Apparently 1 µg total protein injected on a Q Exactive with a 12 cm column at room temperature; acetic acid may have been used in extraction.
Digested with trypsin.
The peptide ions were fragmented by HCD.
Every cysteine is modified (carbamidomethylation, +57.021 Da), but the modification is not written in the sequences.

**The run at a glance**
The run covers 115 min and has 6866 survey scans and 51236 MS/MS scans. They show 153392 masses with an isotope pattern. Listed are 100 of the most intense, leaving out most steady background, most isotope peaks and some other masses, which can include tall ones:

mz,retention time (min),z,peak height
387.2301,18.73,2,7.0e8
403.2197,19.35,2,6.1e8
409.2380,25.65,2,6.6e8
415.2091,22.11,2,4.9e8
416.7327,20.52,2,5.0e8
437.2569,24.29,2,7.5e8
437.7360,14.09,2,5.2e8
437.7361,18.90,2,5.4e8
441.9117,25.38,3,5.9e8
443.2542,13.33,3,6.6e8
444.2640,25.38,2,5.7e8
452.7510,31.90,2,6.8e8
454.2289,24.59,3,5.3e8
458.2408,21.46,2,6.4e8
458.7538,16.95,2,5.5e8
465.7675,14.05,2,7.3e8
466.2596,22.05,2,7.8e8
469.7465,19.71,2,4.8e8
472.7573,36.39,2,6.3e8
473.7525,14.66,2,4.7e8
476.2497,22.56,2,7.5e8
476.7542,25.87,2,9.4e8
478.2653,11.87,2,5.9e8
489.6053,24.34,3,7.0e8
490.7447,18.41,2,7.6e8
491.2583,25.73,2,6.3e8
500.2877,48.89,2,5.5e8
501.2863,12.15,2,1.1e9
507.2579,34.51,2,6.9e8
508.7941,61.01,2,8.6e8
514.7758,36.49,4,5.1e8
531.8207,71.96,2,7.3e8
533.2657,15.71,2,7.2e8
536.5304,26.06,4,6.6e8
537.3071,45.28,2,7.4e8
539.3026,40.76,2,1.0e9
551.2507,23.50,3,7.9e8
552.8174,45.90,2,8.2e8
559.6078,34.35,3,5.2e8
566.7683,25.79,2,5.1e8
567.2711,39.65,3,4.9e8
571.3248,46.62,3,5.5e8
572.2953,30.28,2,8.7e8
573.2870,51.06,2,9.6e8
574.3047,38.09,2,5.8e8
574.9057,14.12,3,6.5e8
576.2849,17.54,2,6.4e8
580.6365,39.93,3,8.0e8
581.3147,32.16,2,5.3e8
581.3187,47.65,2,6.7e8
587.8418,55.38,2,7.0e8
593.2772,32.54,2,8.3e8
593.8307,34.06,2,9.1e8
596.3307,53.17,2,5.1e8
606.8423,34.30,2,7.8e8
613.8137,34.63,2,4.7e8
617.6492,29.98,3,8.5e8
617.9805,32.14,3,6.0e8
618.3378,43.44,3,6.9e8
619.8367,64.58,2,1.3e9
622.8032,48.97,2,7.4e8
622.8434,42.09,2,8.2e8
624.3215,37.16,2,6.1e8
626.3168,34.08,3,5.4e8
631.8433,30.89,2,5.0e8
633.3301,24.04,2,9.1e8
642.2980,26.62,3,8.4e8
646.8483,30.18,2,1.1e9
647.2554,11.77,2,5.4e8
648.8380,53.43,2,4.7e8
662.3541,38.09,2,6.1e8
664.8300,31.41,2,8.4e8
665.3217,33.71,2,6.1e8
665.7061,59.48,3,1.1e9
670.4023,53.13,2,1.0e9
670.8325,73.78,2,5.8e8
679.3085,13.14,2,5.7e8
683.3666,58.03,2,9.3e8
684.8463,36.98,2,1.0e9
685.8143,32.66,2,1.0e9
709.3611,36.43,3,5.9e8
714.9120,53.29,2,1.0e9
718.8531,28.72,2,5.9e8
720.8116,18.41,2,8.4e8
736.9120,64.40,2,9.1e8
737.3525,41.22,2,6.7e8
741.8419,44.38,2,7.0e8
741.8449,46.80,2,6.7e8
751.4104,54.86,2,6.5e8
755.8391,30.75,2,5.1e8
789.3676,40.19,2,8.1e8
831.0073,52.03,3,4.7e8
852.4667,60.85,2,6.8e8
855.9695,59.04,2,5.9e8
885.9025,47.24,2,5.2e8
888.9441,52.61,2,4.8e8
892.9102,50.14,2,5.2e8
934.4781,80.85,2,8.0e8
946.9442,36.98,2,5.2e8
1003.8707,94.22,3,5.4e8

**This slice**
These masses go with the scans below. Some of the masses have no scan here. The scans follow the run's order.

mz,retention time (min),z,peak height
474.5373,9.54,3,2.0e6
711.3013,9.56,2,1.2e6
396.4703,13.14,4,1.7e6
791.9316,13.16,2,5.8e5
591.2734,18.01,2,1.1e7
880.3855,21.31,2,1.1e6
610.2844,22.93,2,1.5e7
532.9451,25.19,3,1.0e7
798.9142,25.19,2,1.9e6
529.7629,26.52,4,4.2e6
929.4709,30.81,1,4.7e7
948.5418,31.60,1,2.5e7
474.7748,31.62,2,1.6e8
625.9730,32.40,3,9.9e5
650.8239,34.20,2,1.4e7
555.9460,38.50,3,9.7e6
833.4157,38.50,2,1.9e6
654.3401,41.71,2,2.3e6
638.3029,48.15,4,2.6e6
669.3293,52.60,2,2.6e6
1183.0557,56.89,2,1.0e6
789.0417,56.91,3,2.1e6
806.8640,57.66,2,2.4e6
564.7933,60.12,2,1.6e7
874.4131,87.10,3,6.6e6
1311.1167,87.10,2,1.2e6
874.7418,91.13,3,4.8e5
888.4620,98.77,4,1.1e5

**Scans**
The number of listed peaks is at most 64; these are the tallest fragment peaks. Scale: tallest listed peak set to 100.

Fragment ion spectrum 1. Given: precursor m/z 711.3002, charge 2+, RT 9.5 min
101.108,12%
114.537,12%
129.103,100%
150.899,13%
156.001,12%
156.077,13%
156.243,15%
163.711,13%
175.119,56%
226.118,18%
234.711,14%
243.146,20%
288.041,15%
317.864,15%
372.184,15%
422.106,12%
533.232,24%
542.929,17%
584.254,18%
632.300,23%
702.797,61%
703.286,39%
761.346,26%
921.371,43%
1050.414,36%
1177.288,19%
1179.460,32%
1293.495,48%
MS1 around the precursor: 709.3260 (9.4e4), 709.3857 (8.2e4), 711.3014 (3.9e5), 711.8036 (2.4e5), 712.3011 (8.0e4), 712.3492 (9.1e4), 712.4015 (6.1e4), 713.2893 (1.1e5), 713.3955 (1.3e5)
Identified fragments:
ion	m/z
y1 +R	175.119
y4 +END	533.232
y5 +V	632.300
y6 +E	761.346
y7 +C	921.371
y8 +E	1050.414
y9 +E	1179.460
y10 +N	1293.495
b2 +KN	243.146
b3 +E	372.184
b2-NH3	226.118
a1	101.108
parent-NH3 2+	702.797
Interpretation: KNEECEVENDR
Estimated probability: 0.99

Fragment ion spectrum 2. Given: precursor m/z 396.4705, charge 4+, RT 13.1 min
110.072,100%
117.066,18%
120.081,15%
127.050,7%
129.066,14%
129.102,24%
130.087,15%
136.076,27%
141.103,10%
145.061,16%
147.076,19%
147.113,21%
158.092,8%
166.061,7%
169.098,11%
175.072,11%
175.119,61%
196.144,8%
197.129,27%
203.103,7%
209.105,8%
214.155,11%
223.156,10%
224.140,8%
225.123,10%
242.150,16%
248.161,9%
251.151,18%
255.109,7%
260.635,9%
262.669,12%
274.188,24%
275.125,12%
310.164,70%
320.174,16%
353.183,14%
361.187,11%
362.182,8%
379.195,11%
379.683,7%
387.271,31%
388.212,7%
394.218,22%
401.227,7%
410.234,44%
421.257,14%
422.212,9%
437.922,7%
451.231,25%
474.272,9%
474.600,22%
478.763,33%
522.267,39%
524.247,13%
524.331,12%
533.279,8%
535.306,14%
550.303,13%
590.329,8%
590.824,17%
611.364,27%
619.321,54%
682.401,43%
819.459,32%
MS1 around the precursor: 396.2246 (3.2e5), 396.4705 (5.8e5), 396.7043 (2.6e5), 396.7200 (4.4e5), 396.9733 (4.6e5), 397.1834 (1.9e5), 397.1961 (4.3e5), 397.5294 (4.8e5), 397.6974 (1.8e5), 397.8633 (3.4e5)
Identified fragments:
ion	m/z
y1 +R	175.119
y2 +V	274.188
y3 +L	387.271
y4 +H	524.331
y4 2+	262.669
y5 +S	611.364
y6 +A	682.401
y7 +H	819.459
y7 2+	410.234
y8 2+ +H	478.763
y9 2+ +I	535.306
b2 +GS	145.061
y1-NH3	158.092
y7-H2O 2+	401.227
y10-H2O 2+	590.329
y10-NH3 2+	590.824
b2-H2O	127.050
b3-H2O	255.109
a2	117.066
internal-HA	209.105
internal-QL-CO	214.155
internal-IH-CO	223.156
internal-QL	242.150
internal-IH	251.151
internal-HH	275.125
internal-IHH	388.212
H immonium	110.072
Interpretation: GSQLQIHHASHLVR
Estimated probability: 0.99

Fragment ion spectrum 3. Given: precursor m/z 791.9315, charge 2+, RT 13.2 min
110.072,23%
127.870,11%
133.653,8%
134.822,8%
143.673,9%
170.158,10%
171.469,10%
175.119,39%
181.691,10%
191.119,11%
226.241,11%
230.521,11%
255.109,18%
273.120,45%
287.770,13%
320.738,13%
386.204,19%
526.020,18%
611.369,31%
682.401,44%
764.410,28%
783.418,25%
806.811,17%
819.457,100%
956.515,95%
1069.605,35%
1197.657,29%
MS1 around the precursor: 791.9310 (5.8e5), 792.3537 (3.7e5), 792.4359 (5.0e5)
Same neutral mass as scan 2, in a different charge state and at about the same time. Recurring here: that scan's y1, y5, y6 and y7.
Identified fragments:
ion	m/z
y1 +R	175.119
y5	611.369
y6 +A	682.401
y7 +H	819.457
y8 +H	956.515
y9 +I	1069.605
y10 +Q	1197.657
b3 +GSQ	273.120
b4 +L	386.204
b7 +QIH	764.410
b3-H2O	255.109
parent-NH3 2+	783.418
H immonium	110.072
Interpretation: GSQLQIHHASHLVR
Estimated probability: 0.99

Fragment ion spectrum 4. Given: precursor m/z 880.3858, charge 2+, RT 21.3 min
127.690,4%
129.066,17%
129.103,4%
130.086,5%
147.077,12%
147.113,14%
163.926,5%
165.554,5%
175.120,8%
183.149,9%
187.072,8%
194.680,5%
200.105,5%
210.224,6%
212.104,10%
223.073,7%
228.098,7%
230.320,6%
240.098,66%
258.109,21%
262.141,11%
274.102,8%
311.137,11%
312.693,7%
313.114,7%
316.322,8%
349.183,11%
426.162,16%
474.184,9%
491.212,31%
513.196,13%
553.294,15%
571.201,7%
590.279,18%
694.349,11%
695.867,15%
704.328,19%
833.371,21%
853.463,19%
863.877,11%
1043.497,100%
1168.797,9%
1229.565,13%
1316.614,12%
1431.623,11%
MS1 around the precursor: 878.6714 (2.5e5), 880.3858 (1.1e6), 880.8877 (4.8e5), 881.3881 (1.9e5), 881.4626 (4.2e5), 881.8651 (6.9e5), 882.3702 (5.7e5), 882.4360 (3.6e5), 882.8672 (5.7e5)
Identified fragments:
ion	m/z
y1 +K	147.113
y2 +D	262.141
y4 +ND	491.212
y5 +V	590.279
y6 +N	704.328
y7 +E	833.371
y9 +PI	1043.497
y11 +GE	1229.565
y12 +S	1316.614
y13 +D	1431.623
b2 +EQ	258.109
y1-H2O	129.103
y1-NH3	130.086
y4-NH3	474.184
b2-H2O	240.098
b3-H2O	311.137
b4-H2O	426.162
b5-H2O	513.196
b6-NH3	571.201
internal-AD	187.072
internal-QA	200.105
internal-ADS	274.102
Interpretation: EQADSGEPIENVNDDK
Estimated probability: 0.99

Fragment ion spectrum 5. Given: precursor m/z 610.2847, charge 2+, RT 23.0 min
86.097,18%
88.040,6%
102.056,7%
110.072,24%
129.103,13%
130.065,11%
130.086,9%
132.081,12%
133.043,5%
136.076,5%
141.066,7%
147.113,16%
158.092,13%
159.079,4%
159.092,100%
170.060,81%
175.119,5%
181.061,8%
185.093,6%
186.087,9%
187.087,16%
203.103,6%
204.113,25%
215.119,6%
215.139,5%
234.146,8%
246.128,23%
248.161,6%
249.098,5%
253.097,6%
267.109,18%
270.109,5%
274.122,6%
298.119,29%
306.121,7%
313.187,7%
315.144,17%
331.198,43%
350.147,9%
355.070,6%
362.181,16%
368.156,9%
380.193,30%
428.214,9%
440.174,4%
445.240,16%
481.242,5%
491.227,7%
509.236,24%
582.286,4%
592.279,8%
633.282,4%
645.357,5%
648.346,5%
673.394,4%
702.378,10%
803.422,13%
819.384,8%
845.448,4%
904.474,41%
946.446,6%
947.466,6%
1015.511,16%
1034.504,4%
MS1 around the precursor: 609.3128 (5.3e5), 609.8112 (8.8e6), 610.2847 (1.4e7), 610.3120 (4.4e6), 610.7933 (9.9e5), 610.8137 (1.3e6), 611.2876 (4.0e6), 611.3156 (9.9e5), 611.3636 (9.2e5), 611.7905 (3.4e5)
Identified fragments:
ion	m/z
y1 +K	147.113
y6	633.282
y9 +EAL	946.446
b2 +CI	274.122
y1-H2O	129.103
y1-NH3	130.086
a1	133.043
a2	246.128
L/I immonium	86.097
D immonium	88.040
E immonium	102.056
Interpretation: CIEALAGNEDK
Estimated probability: 0.90
Looks chimeric with: WQTTGSINPSK (2+), giving y2 234.146, b2 315.144, y3 331.198, y4 445.240, y6 645.357, y7 702.378, y8 803.422, y9 904.474

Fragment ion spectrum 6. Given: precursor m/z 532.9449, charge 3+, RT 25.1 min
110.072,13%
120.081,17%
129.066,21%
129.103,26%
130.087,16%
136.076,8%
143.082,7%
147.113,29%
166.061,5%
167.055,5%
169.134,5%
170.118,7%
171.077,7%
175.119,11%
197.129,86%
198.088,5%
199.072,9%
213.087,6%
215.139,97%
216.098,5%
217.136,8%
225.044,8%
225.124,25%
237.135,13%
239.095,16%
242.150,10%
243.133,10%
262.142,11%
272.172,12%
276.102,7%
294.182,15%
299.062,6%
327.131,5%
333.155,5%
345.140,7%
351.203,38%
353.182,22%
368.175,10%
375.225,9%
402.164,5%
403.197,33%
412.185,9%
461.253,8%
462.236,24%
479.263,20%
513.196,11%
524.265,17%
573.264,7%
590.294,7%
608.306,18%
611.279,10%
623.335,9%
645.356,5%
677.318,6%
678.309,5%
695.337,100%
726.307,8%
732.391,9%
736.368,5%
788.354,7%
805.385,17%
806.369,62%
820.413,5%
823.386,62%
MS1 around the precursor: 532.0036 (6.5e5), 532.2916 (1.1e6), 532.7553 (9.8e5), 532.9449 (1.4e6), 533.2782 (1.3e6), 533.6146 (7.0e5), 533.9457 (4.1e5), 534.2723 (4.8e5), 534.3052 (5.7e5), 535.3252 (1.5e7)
Identified fragments:
ion	m/z
y1 +K	147.113
y2 +D	262.142
y3 +I	375.225
y6 +NGV	645.356
y7 +S	732.391
b2 +VH	237.135
b3 +M	368.175
b5 +VG	524.265
b6 +V	623.335
y1-H2O	129.103
y1-NH3	130.087
b4-H2O 2+	225.124
H immonium	110.072
Interpretation: VHMVGVNQSNGVIDK
Estimated probability: 0.99

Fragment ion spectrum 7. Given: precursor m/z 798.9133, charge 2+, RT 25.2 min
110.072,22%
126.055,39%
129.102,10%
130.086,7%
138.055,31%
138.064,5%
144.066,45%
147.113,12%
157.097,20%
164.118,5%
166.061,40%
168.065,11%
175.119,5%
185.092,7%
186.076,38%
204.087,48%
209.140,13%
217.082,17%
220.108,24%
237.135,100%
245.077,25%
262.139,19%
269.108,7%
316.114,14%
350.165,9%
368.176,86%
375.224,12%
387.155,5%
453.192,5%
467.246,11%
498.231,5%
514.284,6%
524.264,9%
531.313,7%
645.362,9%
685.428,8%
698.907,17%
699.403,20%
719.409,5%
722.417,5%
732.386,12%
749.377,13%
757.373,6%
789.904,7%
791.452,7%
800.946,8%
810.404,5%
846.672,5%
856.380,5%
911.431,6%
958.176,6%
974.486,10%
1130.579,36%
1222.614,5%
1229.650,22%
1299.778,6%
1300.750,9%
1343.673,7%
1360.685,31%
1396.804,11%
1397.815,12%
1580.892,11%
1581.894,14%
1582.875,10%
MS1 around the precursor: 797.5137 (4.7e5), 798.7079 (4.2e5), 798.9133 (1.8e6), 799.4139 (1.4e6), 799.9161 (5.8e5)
Same neutral mass as scan 6, in a different charge state and at about the same time. Recurring here: that scan's b2, b3, b5, y1, y2, y3, y6 and y7.
Identified fragments:
ion	m/z
y1 +K	147.113
y2 +D	262.139
y3 +I	375.224
y5 +GV	531.313
y6 +N	645.362
y7 +S	732.386
y9 +NQ	974.486
y11 +GV	1130.579
y12 +V	1229.650
y13 +M	1360.685
y14 2+ +H	749.377
b2 +VH	237.135
b3 +M	368.176
b4 +V	467.246
b5 +G	524.264
b12	1222.614
y1-H2O	129.102
y1-NH3	130.086
y5-NH3	514.284
y13-NH3	1343.673
b3-H2O	350.165
a2	209.140
parent-H2O 2+	789.904
internal-VG	157.097
internal-HM	269.108
H immonium	110.072
Interpretation: VHMVGVNQSNGVIDK
Estimated probability: 0.99

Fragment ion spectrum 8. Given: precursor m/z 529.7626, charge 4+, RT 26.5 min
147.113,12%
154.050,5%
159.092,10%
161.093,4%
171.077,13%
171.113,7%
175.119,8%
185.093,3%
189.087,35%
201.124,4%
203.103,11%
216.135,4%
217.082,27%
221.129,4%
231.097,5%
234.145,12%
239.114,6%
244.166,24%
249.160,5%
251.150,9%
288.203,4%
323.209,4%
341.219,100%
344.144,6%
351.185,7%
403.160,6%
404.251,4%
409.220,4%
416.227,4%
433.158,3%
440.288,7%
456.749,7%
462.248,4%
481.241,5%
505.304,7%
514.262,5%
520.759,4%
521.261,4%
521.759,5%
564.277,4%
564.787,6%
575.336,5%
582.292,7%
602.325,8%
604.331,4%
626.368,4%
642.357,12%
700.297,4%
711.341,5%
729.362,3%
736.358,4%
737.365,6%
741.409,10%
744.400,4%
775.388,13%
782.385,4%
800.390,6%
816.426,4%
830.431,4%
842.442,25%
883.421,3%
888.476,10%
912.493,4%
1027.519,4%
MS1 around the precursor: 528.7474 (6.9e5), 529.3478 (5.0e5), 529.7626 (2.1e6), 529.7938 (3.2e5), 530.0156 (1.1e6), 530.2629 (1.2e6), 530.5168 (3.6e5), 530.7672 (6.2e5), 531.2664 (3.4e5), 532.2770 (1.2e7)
Identified fragments:
ion	m/z
y1 +K	147.113
y2 +S	234.145
y4 +AV	404.251
y5 +T	505.304
y6 +H	642.357
y9 +GNV	912.493
y9 2+	456.749
y10 +D	1027.519
y10 2+	514.262
y11 2+ +T	564.787
b2 +TE	231.097
b4 +LH	481.241
b5 +T	582.292
b6 +F	729.362
b7 +A	800.390
y2-H2O	216.135
b5-H2O	564.277
b6-H2O	711.341
b7-H2O	782.385
a2	203.103
internal-VHTA	409.220
Interpretation: TELHTFATSTDGNVHTAVSK
Estimated probability: 0.99

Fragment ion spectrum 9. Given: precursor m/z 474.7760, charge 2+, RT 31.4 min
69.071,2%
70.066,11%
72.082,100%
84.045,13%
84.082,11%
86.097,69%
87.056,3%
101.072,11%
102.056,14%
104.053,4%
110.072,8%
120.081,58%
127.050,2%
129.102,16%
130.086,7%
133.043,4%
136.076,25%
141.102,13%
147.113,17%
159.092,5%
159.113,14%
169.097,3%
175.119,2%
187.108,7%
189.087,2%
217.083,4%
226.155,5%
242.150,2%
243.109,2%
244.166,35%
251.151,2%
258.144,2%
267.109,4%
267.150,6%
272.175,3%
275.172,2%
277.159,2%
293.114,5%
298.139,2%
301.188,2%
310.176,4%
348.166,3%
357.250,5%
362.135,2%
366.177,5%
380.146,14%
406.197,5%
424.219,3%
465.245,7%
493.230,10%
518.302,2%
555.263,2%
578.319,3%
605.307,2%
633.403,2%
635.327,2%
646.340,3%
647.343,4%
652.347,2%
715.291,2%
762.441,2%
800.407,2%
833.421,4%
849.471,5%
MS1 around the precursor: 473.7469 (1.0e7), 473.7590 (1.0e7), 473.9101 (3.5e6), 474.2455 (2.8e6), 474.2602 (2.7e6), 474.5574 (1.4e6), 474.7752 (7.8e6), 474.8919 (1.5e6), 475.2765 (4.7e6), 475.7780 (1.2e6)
Identified fragments:
ion	m/z
y1 +K	147.113
y2 +P	244.166
y3 +I	357.250
y5 +YL	633.403
y6 +E	762.441
y7 +S	849.471
b2 +VS	187.108
y1-H2O	129.102
y1-NH3	130.086
y2-H2O	226.155
b2-H2O	169.097
b3-H2O	298.139
a2	159.113
internal-SE-CO	189.087
internal-SE	217.083
internal-EY	293.114
internal-SEY-H2O	362.135
internal-SEY	380.146
internal-EYL	406.197
internal-SEYL	493.230
P immonium	70.066
V immonium	72.082
E-H2O immonium	84.045
K-NH3 immonium	84.082
L/I immonium	86.097
E immonium	102.056
Y immonium	136.076
Interpretation: VSEYLIPK
Estimated probability: 0.99

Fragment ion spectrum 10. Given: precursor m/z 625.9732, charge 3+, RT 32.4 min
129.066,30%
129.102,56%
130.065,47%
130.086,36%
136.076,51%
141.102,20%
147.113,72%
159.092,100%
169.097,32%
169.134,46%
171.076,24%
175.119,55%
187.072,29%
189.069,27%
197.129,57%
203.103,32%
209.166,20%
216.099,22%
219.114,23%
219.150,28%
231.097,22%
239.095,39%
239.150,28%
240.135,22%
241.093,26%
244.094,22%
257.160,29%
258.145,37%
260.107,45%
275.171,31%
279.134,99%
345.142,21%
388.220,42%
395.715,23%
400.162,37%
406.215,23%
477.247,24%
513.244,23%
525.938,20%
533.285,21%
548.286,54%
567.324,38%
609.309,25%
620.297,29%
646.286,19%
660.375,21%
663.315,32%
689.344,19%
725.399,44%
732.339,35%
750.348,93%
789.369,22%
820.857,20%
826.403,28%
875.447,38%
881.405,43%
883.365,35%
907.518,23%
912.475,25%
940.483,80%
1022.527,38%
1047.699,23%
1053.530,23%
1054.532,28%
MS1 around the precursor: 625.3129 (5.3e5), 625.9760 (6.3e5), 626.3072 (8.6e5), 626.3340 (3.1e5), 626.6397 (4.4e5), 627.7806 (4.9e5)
Identified fragments:
ion	m/z
y1 +K	147.113
y2 +Q	275.171
y3 +M	406.215
y4 +A	477.247
y5 +A	548.286
y6 +D	663.315
y7 +S	750.348
b5	567.324
b7 +GT	725.399
b9 +TN	940.483
y1-H2O	129.102
y1-NH3	130.086
y2-H2O	257.160
y2-NH3	258.145
y6-NH3	646.286
y7-H2O	732.339
b2-NH3	239.150
parent-NH3 3+	620.297
internal-SDAA	345.142
W immonium	159.092
Interpretation: VRPVDGTTNWSDAAMQK
Estimated probability: 0.99

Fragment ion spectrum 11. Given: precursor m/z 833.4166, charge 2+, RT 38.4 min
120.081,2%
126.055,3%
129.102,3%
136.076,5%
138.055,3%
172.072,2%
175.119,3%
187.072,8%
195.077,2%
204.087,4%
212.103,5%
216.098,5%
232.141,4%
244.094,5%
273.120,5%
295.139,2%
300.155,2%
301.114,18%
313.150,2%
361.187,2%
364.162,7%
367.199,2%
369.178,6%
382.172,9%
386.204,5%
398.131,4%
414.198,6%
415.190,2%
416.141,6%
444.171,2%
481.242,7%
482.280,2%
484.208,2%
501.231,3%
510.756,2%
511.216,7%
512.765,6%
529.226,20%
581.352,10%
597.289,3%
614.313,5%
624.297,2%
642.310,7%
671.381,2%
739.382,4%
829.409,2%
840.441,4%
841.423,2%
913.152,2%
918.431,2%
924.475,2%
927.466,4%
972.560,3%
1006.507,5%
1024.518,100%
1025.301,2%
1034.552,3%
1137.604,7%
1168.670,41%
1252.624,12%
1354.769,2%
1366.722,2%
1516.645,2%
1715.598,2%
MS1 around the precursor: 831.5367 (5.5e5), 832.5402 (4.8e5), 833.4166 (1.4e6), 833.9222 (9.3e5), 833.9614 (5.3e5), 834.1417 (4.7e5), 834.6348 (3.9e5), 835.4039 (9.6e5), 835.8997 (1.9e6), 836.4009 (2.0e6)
Identified fragments:
ion	m/z
y1 +R	175.119
y2 +G	232.141
y4 +IH	482.280
y5 +V	581.352
y8 +SGD	840.441
y9 +S	927.466
y10 +P	1024.518
y10 2+	512.765
y11 +I	1137.604
y12 +D	1252.624
b3 +GGG	172.072
b4 +E	301.114
b5 +I	414.198
b6 +D	529.226
b7 +I	642.310
y10-H2O	1006.507
b6-H2O	511.216
b7-H2O	624.297
a4	273.120
a5	386.204
a6	501.231
a7	614.313
internal-GE	187.072
internal-GGE	244.094
internal-GEI	300.155
internal-PSSGD	444.171
Interpretation: GGGEIDIPSSGDVIHGR
Estimated probability: 0.99

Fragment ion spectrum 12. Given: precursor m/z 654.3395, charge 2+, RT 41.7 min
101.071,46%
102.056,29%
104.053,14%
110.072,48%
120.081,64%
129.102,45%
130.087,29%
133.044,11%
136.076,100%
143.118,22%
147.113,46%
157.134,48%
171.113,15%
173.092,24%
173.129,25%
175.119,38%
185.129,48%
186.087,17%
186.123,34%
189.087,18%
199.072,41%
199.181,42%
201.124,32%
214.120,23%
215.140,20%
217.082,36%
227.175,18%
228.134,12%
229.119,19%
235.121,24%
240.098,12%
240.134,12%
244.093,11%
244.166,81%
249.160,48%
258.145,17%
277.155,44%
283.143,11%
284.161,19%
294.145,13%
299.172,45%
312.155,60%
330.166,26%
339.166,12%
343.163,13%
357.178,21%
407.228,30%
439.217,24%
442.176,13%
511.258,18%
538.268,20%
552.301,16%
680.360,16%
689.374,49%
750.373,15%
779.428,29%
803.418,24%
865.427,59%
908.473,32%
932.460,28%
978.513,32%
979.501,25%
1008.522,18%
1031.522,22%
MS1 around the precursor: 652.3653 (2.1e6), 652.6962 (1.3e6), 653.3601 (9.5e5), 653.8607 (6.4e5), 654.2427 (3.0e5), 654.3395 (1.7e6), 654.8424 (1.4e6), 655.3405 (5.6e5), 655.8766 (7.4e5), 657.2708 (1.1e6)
Identified fragments:
ion	m/z
y1 +K	147.113
y2 +P	244.166
y3 +Y	407.228
y4 +M	538.268
y8	865.427
y9 +I	978.513
b2 +ES	217.082
b3 +I	330.166
y1-H2O	129.102
y1-NH3	130.087
y6-NH3 2+	339.166
b2-H2O	199.072
b3-H2O	312.155
a1	102.056
a2	189.087
M immonium	104.053
Y immonium	136.076
Interpretation: ESIIGNGVMYPK
Estimated probability: 0.99

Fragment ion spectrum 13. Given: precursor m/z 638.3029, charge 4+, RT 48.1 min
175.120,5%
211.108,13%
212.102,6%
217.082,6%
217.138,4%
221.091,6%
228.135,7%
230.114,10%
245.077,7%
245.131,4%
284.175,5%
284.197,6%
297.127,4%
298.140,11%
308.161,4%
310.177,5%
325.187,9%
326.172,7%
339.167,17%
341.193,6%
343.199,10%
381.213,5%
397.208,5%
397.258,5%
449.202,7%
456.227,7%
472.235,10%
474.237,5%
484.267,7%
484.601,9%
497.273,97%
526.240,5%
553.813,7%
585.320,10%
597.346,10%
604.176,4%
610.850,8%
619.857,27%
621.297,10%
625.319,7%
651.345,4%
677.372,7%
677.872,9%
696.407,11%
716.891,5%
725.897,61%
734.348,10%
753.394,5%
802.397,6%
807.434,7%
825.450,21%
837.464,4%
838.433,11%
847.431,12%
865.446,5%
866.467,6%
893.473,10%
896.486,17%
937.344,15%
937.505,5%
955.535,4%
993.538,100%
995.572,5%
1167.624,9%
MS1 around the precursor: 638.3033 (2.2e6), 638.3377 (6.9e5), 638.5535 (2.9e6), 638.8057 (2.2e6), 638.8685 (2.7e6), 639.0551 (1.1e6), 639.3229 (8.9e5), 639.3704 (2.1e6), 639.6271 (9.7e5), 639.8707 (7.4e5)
Identified fragments:
ion	m/z
y2 +HK	284.175
y3 +G	341.193
y4 +M	472.235
y5 +L	585.320
y9	995.572
y11 2+ +SR	619.857
y12 2+ +D	677.372
y13 2+ +P	725.897
y13 3+	484.267
y14 2+ +Y	807.434
b2 +YG	221.091
b4 +ID	449.202
b8	937.344
y11-H2O 2+	610.850
y13-H2O 2+	716.891
y13 3+ isotope	484.601
y12 2+ isotope	677.872
Interpretation: YGIDEEDDYPDSRPTVILMGHK
Estimated probability: 0.99
Looks chimeric with: GLIPAEVAEHLK (2+), giving b3 284.197, y3 397.258, y6 696.407, y7 825.450, y8 896.486, y9 993.538

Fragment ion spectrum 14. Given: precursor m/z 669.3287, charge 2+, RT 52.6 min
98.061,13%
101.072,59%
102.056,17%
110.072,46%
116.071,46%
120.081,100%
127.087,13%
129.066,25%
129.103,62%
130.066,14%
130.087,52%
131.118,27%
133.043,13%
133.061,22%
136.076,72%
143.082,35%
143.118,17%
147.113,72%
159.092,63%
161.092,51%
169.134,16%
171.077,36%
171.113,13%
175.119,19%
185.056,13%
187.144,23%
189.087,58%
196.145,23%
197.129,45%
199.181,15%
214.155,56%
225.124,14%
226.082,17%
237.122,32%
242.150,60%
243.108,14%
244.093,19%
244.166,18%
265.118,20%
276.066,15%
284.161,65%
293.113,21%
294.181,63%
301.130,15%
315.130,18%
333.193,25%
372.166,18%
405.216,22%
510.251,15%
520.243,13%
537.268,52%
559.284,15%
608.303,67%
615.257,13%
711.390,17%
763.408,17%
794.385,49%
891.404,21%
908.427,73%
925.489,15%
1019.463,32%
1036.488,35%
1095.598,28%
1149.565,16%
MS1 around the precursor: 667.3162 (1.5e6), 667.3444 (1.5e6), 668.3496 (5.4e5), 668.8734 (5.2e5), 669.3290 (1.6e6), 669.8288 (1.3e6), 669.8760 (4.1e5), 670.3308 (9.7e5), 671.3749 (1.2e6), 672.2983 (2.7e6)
Identified fragments:
ion	m/z
y1 +K	147.113
y2 +F	294.181
y4 +NE	537.268
y5 +A	608.303
y6 +W	794.385
y7 +N	908.427
y8 +Q	1036.488
y9 +L	1149.565
b2 +ST	189.087
y1-H2O	129.103
y1-NH3	130.087
y3-H2O	405.216
y4-NH3	520.243
y7-NH3	891.404
y8-NH3	1019.463
b2-H2O	171.077
b3-H2O	284.161
a2	161.092
internal-LQ-CO	214.155
internal-NE-H2O	226.082
internal-LQ	242.150
internal-QN	243.108
internal-NE	244.093
internal-NW	301.130
internal-ANE	315.130
internal-NWA	372.166
Q immonium	101.072
E immonium	102.056
F immonium	120.081
W immonium	159.092
Interpretation: STLQNWANEFK
Estimated probability: 0.99

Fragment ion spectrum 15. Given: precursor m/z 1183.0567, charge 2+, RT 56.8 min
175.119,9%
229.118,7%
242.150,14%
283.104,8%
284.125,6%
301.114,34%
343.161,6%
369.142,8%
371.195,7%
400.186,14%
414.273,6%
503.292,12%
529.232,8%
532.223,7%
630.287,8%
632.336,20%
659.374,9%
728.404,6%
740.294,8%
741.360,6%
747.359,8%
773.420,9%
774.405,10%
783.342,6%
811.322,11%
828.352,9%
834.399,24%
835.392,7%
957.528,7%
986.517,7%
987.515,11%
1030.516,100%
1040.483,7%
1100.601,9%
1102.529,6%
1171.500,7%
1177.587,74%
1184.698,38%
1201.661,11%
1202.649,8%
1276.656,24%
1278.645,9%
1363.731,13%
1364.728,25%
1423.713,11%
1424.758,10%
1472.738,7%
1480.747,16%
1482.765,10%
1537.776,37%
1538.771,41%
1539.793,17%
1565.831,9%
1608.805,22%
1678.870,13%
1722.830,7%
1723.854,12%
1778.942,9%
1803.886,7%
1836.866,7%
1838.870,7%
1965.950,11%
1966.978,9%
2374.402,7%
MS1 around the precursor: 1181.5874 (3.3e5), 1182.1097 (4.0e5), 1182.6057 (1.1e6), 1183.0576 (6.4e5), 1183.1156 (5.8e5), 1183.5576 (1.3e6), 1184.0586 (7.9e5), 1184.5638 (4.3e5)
Identified fragments:
ion	m/z
y1 +R	175.119
y4 +TQV	503.292
y5 +E	632.336
y6 +D	747.359
y7 +S	834.399
y9 +PV	1030.516
y10 +F	1177.587
y11 +V	1276.656
y12 +F	1423.713
y13 +G	1480.747
y14 +G	1537.776
y15 +A	1608.805
y16 +N	1722.830
y17 +N	1836.866
y18 +E	1965.950
b3 +DGQ	301.114
b4 +V	400.186
b5 +E	529.232
b8 +NNA	828.352
b3-H2O	283.104
b7-NH3	740.294
b8-NH3	811.322
b12-NH3	1171.500
internal-VE	229.118
internal-VEN	343.161
y14 isotope	1538.771
Interpretation: DGQVENNAGGFVFPVSDETQVR
Estimated probability: 0.99
Looks chimeric with: LQESEVNSIYTLNVNGQEVVK (2+), giving b2 242.150, b3 371.195, y6 659.374, y7 773.420, y12 1363.731

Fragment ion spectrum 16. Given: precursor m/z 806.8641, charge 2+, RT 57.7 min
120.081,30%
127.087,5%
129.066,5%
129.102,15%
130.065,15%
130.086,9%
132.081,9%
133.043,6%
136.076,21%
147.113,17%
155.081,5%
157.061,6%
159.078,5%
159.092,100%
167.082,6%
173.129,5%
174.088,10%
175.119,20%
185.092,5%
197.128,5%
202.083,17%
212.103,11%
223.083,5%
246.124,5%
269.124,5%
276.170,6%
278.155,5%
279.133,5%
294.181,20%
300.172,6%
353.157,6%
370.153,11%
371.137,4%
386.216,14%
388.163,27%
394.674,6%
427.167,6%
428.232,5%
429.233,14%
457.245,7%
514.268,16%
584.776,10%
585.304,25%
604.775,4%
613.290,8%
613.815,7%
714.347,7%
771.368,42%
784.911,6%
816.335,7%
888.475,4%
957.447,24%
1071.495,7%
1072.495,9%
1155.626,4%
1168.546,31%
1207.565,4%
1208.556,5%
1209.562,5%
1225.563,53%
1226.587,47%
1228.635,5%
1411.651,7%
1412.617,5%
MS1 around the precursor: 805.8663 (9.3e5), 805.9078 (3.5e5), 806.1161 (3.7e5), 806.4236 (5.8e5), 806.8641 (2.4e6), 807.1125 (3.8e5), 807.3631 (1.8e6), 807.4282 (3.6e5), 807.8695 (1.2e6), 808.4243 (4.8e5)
Identified fragments:
ion	m/z
y1 +K	147.113
y2 +F	294.181
y3 +Y	457.245
y4 +G	514.268
y5 +A	585.304
y6 +E	714.347
y7 +G	771.368
y8 +W	957.447
y9 +N	1071.495
y10 +P	1168.546
y10 2+	584.776
y11 +G	1225.563
y11 2+	613.290
y12 +W	1411.651
b2 +NS	202.083
b3 +W	388.163
y1-H2O	129.102
y1-NH3	130.086
y2-H2O	276.170
y11-H2O	1207.565
y11-NH3 2+	604.775
b3-H2O	370.153
b3-NH3	371.137
a2	174.088
internal-GP-CO	127.087
internal-AG	129.066
internal-GP	155.081
internal-PN	212.103
internal-GPN	269.124
F immonium	120.081
Y immonium	136.076
W immonium	159.092
y9 isotope	1072.495
Interpretation: NSWGPNWGEAGYFK
Estimated probability: 0.99

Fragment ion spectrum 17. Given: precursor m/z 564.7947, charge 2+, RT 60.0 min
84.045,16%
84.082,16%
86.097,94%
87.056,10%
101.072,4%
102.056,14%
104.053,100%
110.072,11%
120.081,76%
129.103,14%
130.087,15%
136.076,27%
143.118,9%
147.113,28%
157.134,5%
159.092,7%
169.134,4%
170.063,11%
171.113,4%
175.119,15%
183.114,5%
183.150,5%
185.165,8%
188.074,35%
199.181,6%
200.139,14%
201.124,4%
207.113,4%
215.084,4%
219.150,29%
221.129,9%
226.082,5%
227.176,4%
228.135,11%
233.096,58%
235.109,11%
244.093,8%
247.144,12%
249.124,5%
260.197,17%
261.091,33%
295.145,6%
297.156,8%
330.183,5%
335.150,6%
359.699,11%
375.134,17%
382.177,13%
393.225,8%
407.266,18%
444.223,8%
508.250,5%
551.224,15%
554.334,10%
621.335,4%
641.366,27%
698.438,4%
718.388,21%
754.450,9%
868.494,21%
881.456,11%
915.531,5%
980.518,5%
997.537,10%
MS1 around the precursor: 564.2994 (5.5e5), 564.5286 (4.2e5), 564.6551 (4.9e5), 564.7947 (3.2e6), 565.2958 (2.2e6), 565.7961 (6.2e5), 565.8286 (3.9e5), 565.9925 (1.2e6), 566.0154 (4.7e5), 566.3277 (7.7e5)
Identified fragments:
ion	m/z
y1 +K	147.113
y2 +L	260.197
y3 +F	407.266
y4 +F	554.334
y5 +S	641.366
y6 +I	754.450
y7 +N	868.494
y8 +E	997.537
b2 +ME	261.091
b3 +N	375.134
y1-H2O	129.103
y1-NH3	130.087
y8-NH3	980.518
a2	233.096
internal-IS-H2O	183.114
internal-NI-CO	200.139
internal-IS	201.124
internal-SF-CO	207.113
internal-EN-H2O	226.082
internal-NI	228.135
internal-SF	235.109
internal-EN	244.093
internal-FF	295.145
internal-SFF	382.177
E-H2O immonium	84.045
K-NH3 immonium	84.082
L/I immonium	86.097
N immonium	87.056
E immonium	102.056
M immonium	104.053
F immonium	120.081
Interpretation: MENISFFLK
Estimated probability: 0.99

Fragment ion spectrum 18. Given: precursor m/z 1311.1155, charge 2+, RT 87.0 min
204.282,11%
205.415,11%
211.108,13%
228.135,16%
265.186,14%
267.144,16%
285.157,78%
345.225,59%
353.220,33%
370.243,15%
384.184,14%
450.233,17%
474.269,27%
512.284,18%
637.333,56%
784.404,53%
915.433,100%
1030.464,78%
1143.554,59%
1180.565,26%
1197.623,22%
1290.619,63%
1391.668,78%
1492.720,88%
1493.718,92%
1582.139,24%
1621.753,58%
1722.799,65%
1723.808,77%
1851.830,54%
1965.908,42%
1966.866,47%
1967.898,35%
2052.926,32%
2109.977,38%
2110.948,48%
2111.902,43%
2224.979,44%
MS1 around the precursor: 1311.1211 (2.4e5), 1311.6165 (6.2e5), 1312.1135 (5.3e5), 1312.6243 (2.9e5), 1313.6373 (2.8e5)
Identified fragments:
ion	m/z
y3 +GLR	345.225
y4 +E	474.269
y5 +Y	637.333
y6 +F	784.404
y7 +M	915.433
y8 +D	1030.464
y9 +I	1143.554
y10 +F	1290.619
y11 +T	1391.668
y12 +T	1492.720
y13 +E	1621.753
y14 +T	1722.799
y15 +E	1851.830
y16 +N	1965.908
y17 +S	2052.926
b2 +LN	228.135
b3 +G	285.157
b5 +LN	512.284
b2-NH3	211.108
b3-H2O	267.144
b18-NH3	1967.898
y12 isotope	1493.718
y14 isotope	1723.808
Interpretation: LNGLNGSNETETTFIDMFYEGLR
Estimated probability: 0.99

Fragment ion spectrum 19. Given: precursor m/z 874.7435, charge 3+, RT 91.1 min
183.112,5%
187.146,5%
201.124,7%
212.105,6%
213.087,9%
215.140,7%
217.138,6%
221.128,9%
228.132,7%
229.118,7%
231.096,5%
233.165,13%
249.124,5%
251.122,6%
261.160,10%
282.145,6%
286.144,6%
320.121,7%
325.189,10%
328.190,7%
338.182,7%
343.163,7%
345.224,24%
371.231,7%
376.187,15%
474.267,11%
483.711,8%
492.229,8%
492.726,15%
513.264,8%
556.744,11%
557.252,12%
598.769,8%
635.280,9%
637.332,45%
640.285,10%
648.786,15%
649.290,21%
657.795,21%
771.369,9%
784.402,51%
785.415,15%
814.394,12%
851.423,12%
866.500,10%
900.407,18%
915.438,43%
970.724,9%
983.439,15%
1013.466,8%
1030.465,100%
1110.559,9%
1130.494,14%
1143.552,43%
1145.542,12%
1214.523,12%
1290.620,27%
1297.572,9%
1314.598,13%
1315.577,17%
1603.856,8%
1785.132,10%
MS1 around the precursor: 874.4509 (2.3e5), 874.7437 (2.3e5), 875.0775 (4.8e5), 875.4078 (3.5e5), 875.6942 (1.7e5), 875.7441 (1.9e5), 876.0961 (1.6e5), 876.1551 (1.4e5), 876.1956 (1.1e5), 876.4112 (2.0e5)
Relative to scan 18, this peptide measures about 0.99 Da heavier. Recurring here: scan 18's y3, y4, y5, y6, y7, y8, y9 and y10. Moved by the same mass: that scan's b3 to 286.144, b5 to 513.264.
Identified fragments:
ion	m/z
y3 +GLR	345.224
y4 +E	474.267
y5 +Y	637.332
y6 +F	784.402
y7 +M	915.438
y8 +D	1030.465
y9 +I	1143.552
y10 +F	1290.620
y16 2+	983.439
b2 +LN(deam)	229.118
b3 +G	286.144
b5 +LN	513.264
b8 +GSN	771.369
b9 +E	900.407
b11 +TE	1130.494
b7-NH3	640.285
b12-NH3	1214.523
b13-H2O	1314.598
b13-NH3	1315.577
a2	201.124
internal-ET-H2O	213.087
internal-TF-CO	221.128
internal-LN	228.132
internal-ET	231.096
internal-FI-CO	233.165
internal-TF	249.124
internal-FI	261.160
internal-FID	376.187
Interpretation: LN(deam)GLNGSNETETTFIDMFYEGLR
Estimated probability: 0.80
Lower-ranked matches: LNGLN(deam)GSNETETTFIDMFYEGLR (prob. 0.10)

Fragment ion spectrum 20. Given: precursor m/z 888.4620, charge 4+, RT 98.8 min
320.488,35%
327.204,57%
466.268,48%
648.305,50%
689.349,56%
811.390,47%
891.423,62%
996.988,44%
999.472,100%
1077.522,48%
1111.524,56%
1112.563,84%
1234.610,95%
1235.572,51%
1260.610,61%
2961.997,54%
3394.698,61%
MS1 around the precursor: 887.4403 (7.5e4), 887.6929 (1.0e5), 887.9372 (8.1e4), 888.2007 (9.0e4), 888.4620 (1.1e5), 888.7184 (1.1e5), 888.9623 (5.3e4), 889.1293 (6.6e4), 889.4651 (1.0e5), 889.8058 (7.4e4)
Identified fragments:
ion	m/z
y8	891.423
y11 +PVF	1234.610
y30	3394.698
b9	999.472
b10 +L	1112.563
Interpretation: RDLEEAVADLFSQN(deam)LIYKPIPVFLMDNEAAK
Estimated probability: 0.35
Lower-ranked matches: RDLEEAVADLFSQNLIYKPIPVFLMDNEAAK selected as M+1 (prob. 0.15); RDLEEAVADLFSQ(deam)NLIYKPIPVFLMDNEAAK (prob. 0.10)

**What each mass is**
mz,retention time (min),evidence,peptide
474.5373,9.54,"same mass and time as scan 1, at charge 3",KNEECEVENDR
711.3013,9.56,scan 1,KNEECEVENDR
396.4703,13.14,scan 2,GSQLQIHHASHLVR
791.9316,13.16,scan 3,GSQLQIHHASHLVR
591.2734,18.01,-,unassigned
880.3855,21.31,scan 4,EQADSGEPIENVNDDK
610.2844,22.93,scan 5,CIEALAGNEDK
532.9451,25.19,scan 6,VHMVGVNQSNGVIDK
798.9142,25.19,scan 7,VHMVGVNQSNGVIDK
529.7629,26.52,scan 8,TELHTFATSTDGNVHTAVSK
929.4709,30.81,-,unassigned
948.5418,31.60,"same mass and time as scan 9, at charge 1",VSEYLIPK
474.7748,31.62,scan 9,VSEYLIPK
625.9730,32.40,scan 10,VRPVDGTTNWSDAAMQK
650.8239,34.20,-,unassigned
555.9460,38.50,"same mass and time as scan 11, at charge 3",GGGEIDIPSSGDVIHGR
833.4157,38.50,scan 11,GGGEIDIPSSGDVIHGR
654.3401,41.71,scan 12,ESIIGNGVMYPK
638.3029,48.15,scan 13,YGIDEEDDYPDSRPTVILMGHK
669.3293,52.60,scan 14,STLQNWANEFK
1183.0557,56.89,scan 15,DGQVENNAGGFVFPVSDETQVR
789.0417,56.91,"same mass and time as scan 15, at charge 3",DGQVENNAGGFVFPVSDETQVR
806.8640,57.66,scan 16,NSWGPNWGEAGYFK
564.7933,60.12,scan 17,MENISFFLK
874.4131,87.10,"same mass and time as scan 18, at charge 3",LNGLNGSNETETTFIDMFYEGLR
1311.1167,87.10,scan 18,LNGLNGSNETETTFIDMFYEGLR
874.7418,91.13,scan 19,LN(deam)GLNGSNETETTFIDMFYEGLR (site uncertain)
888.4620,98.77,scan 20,RDLEEAVADLFSQN(deam)LIYKPIPVFLMDNEAAK (only a guess)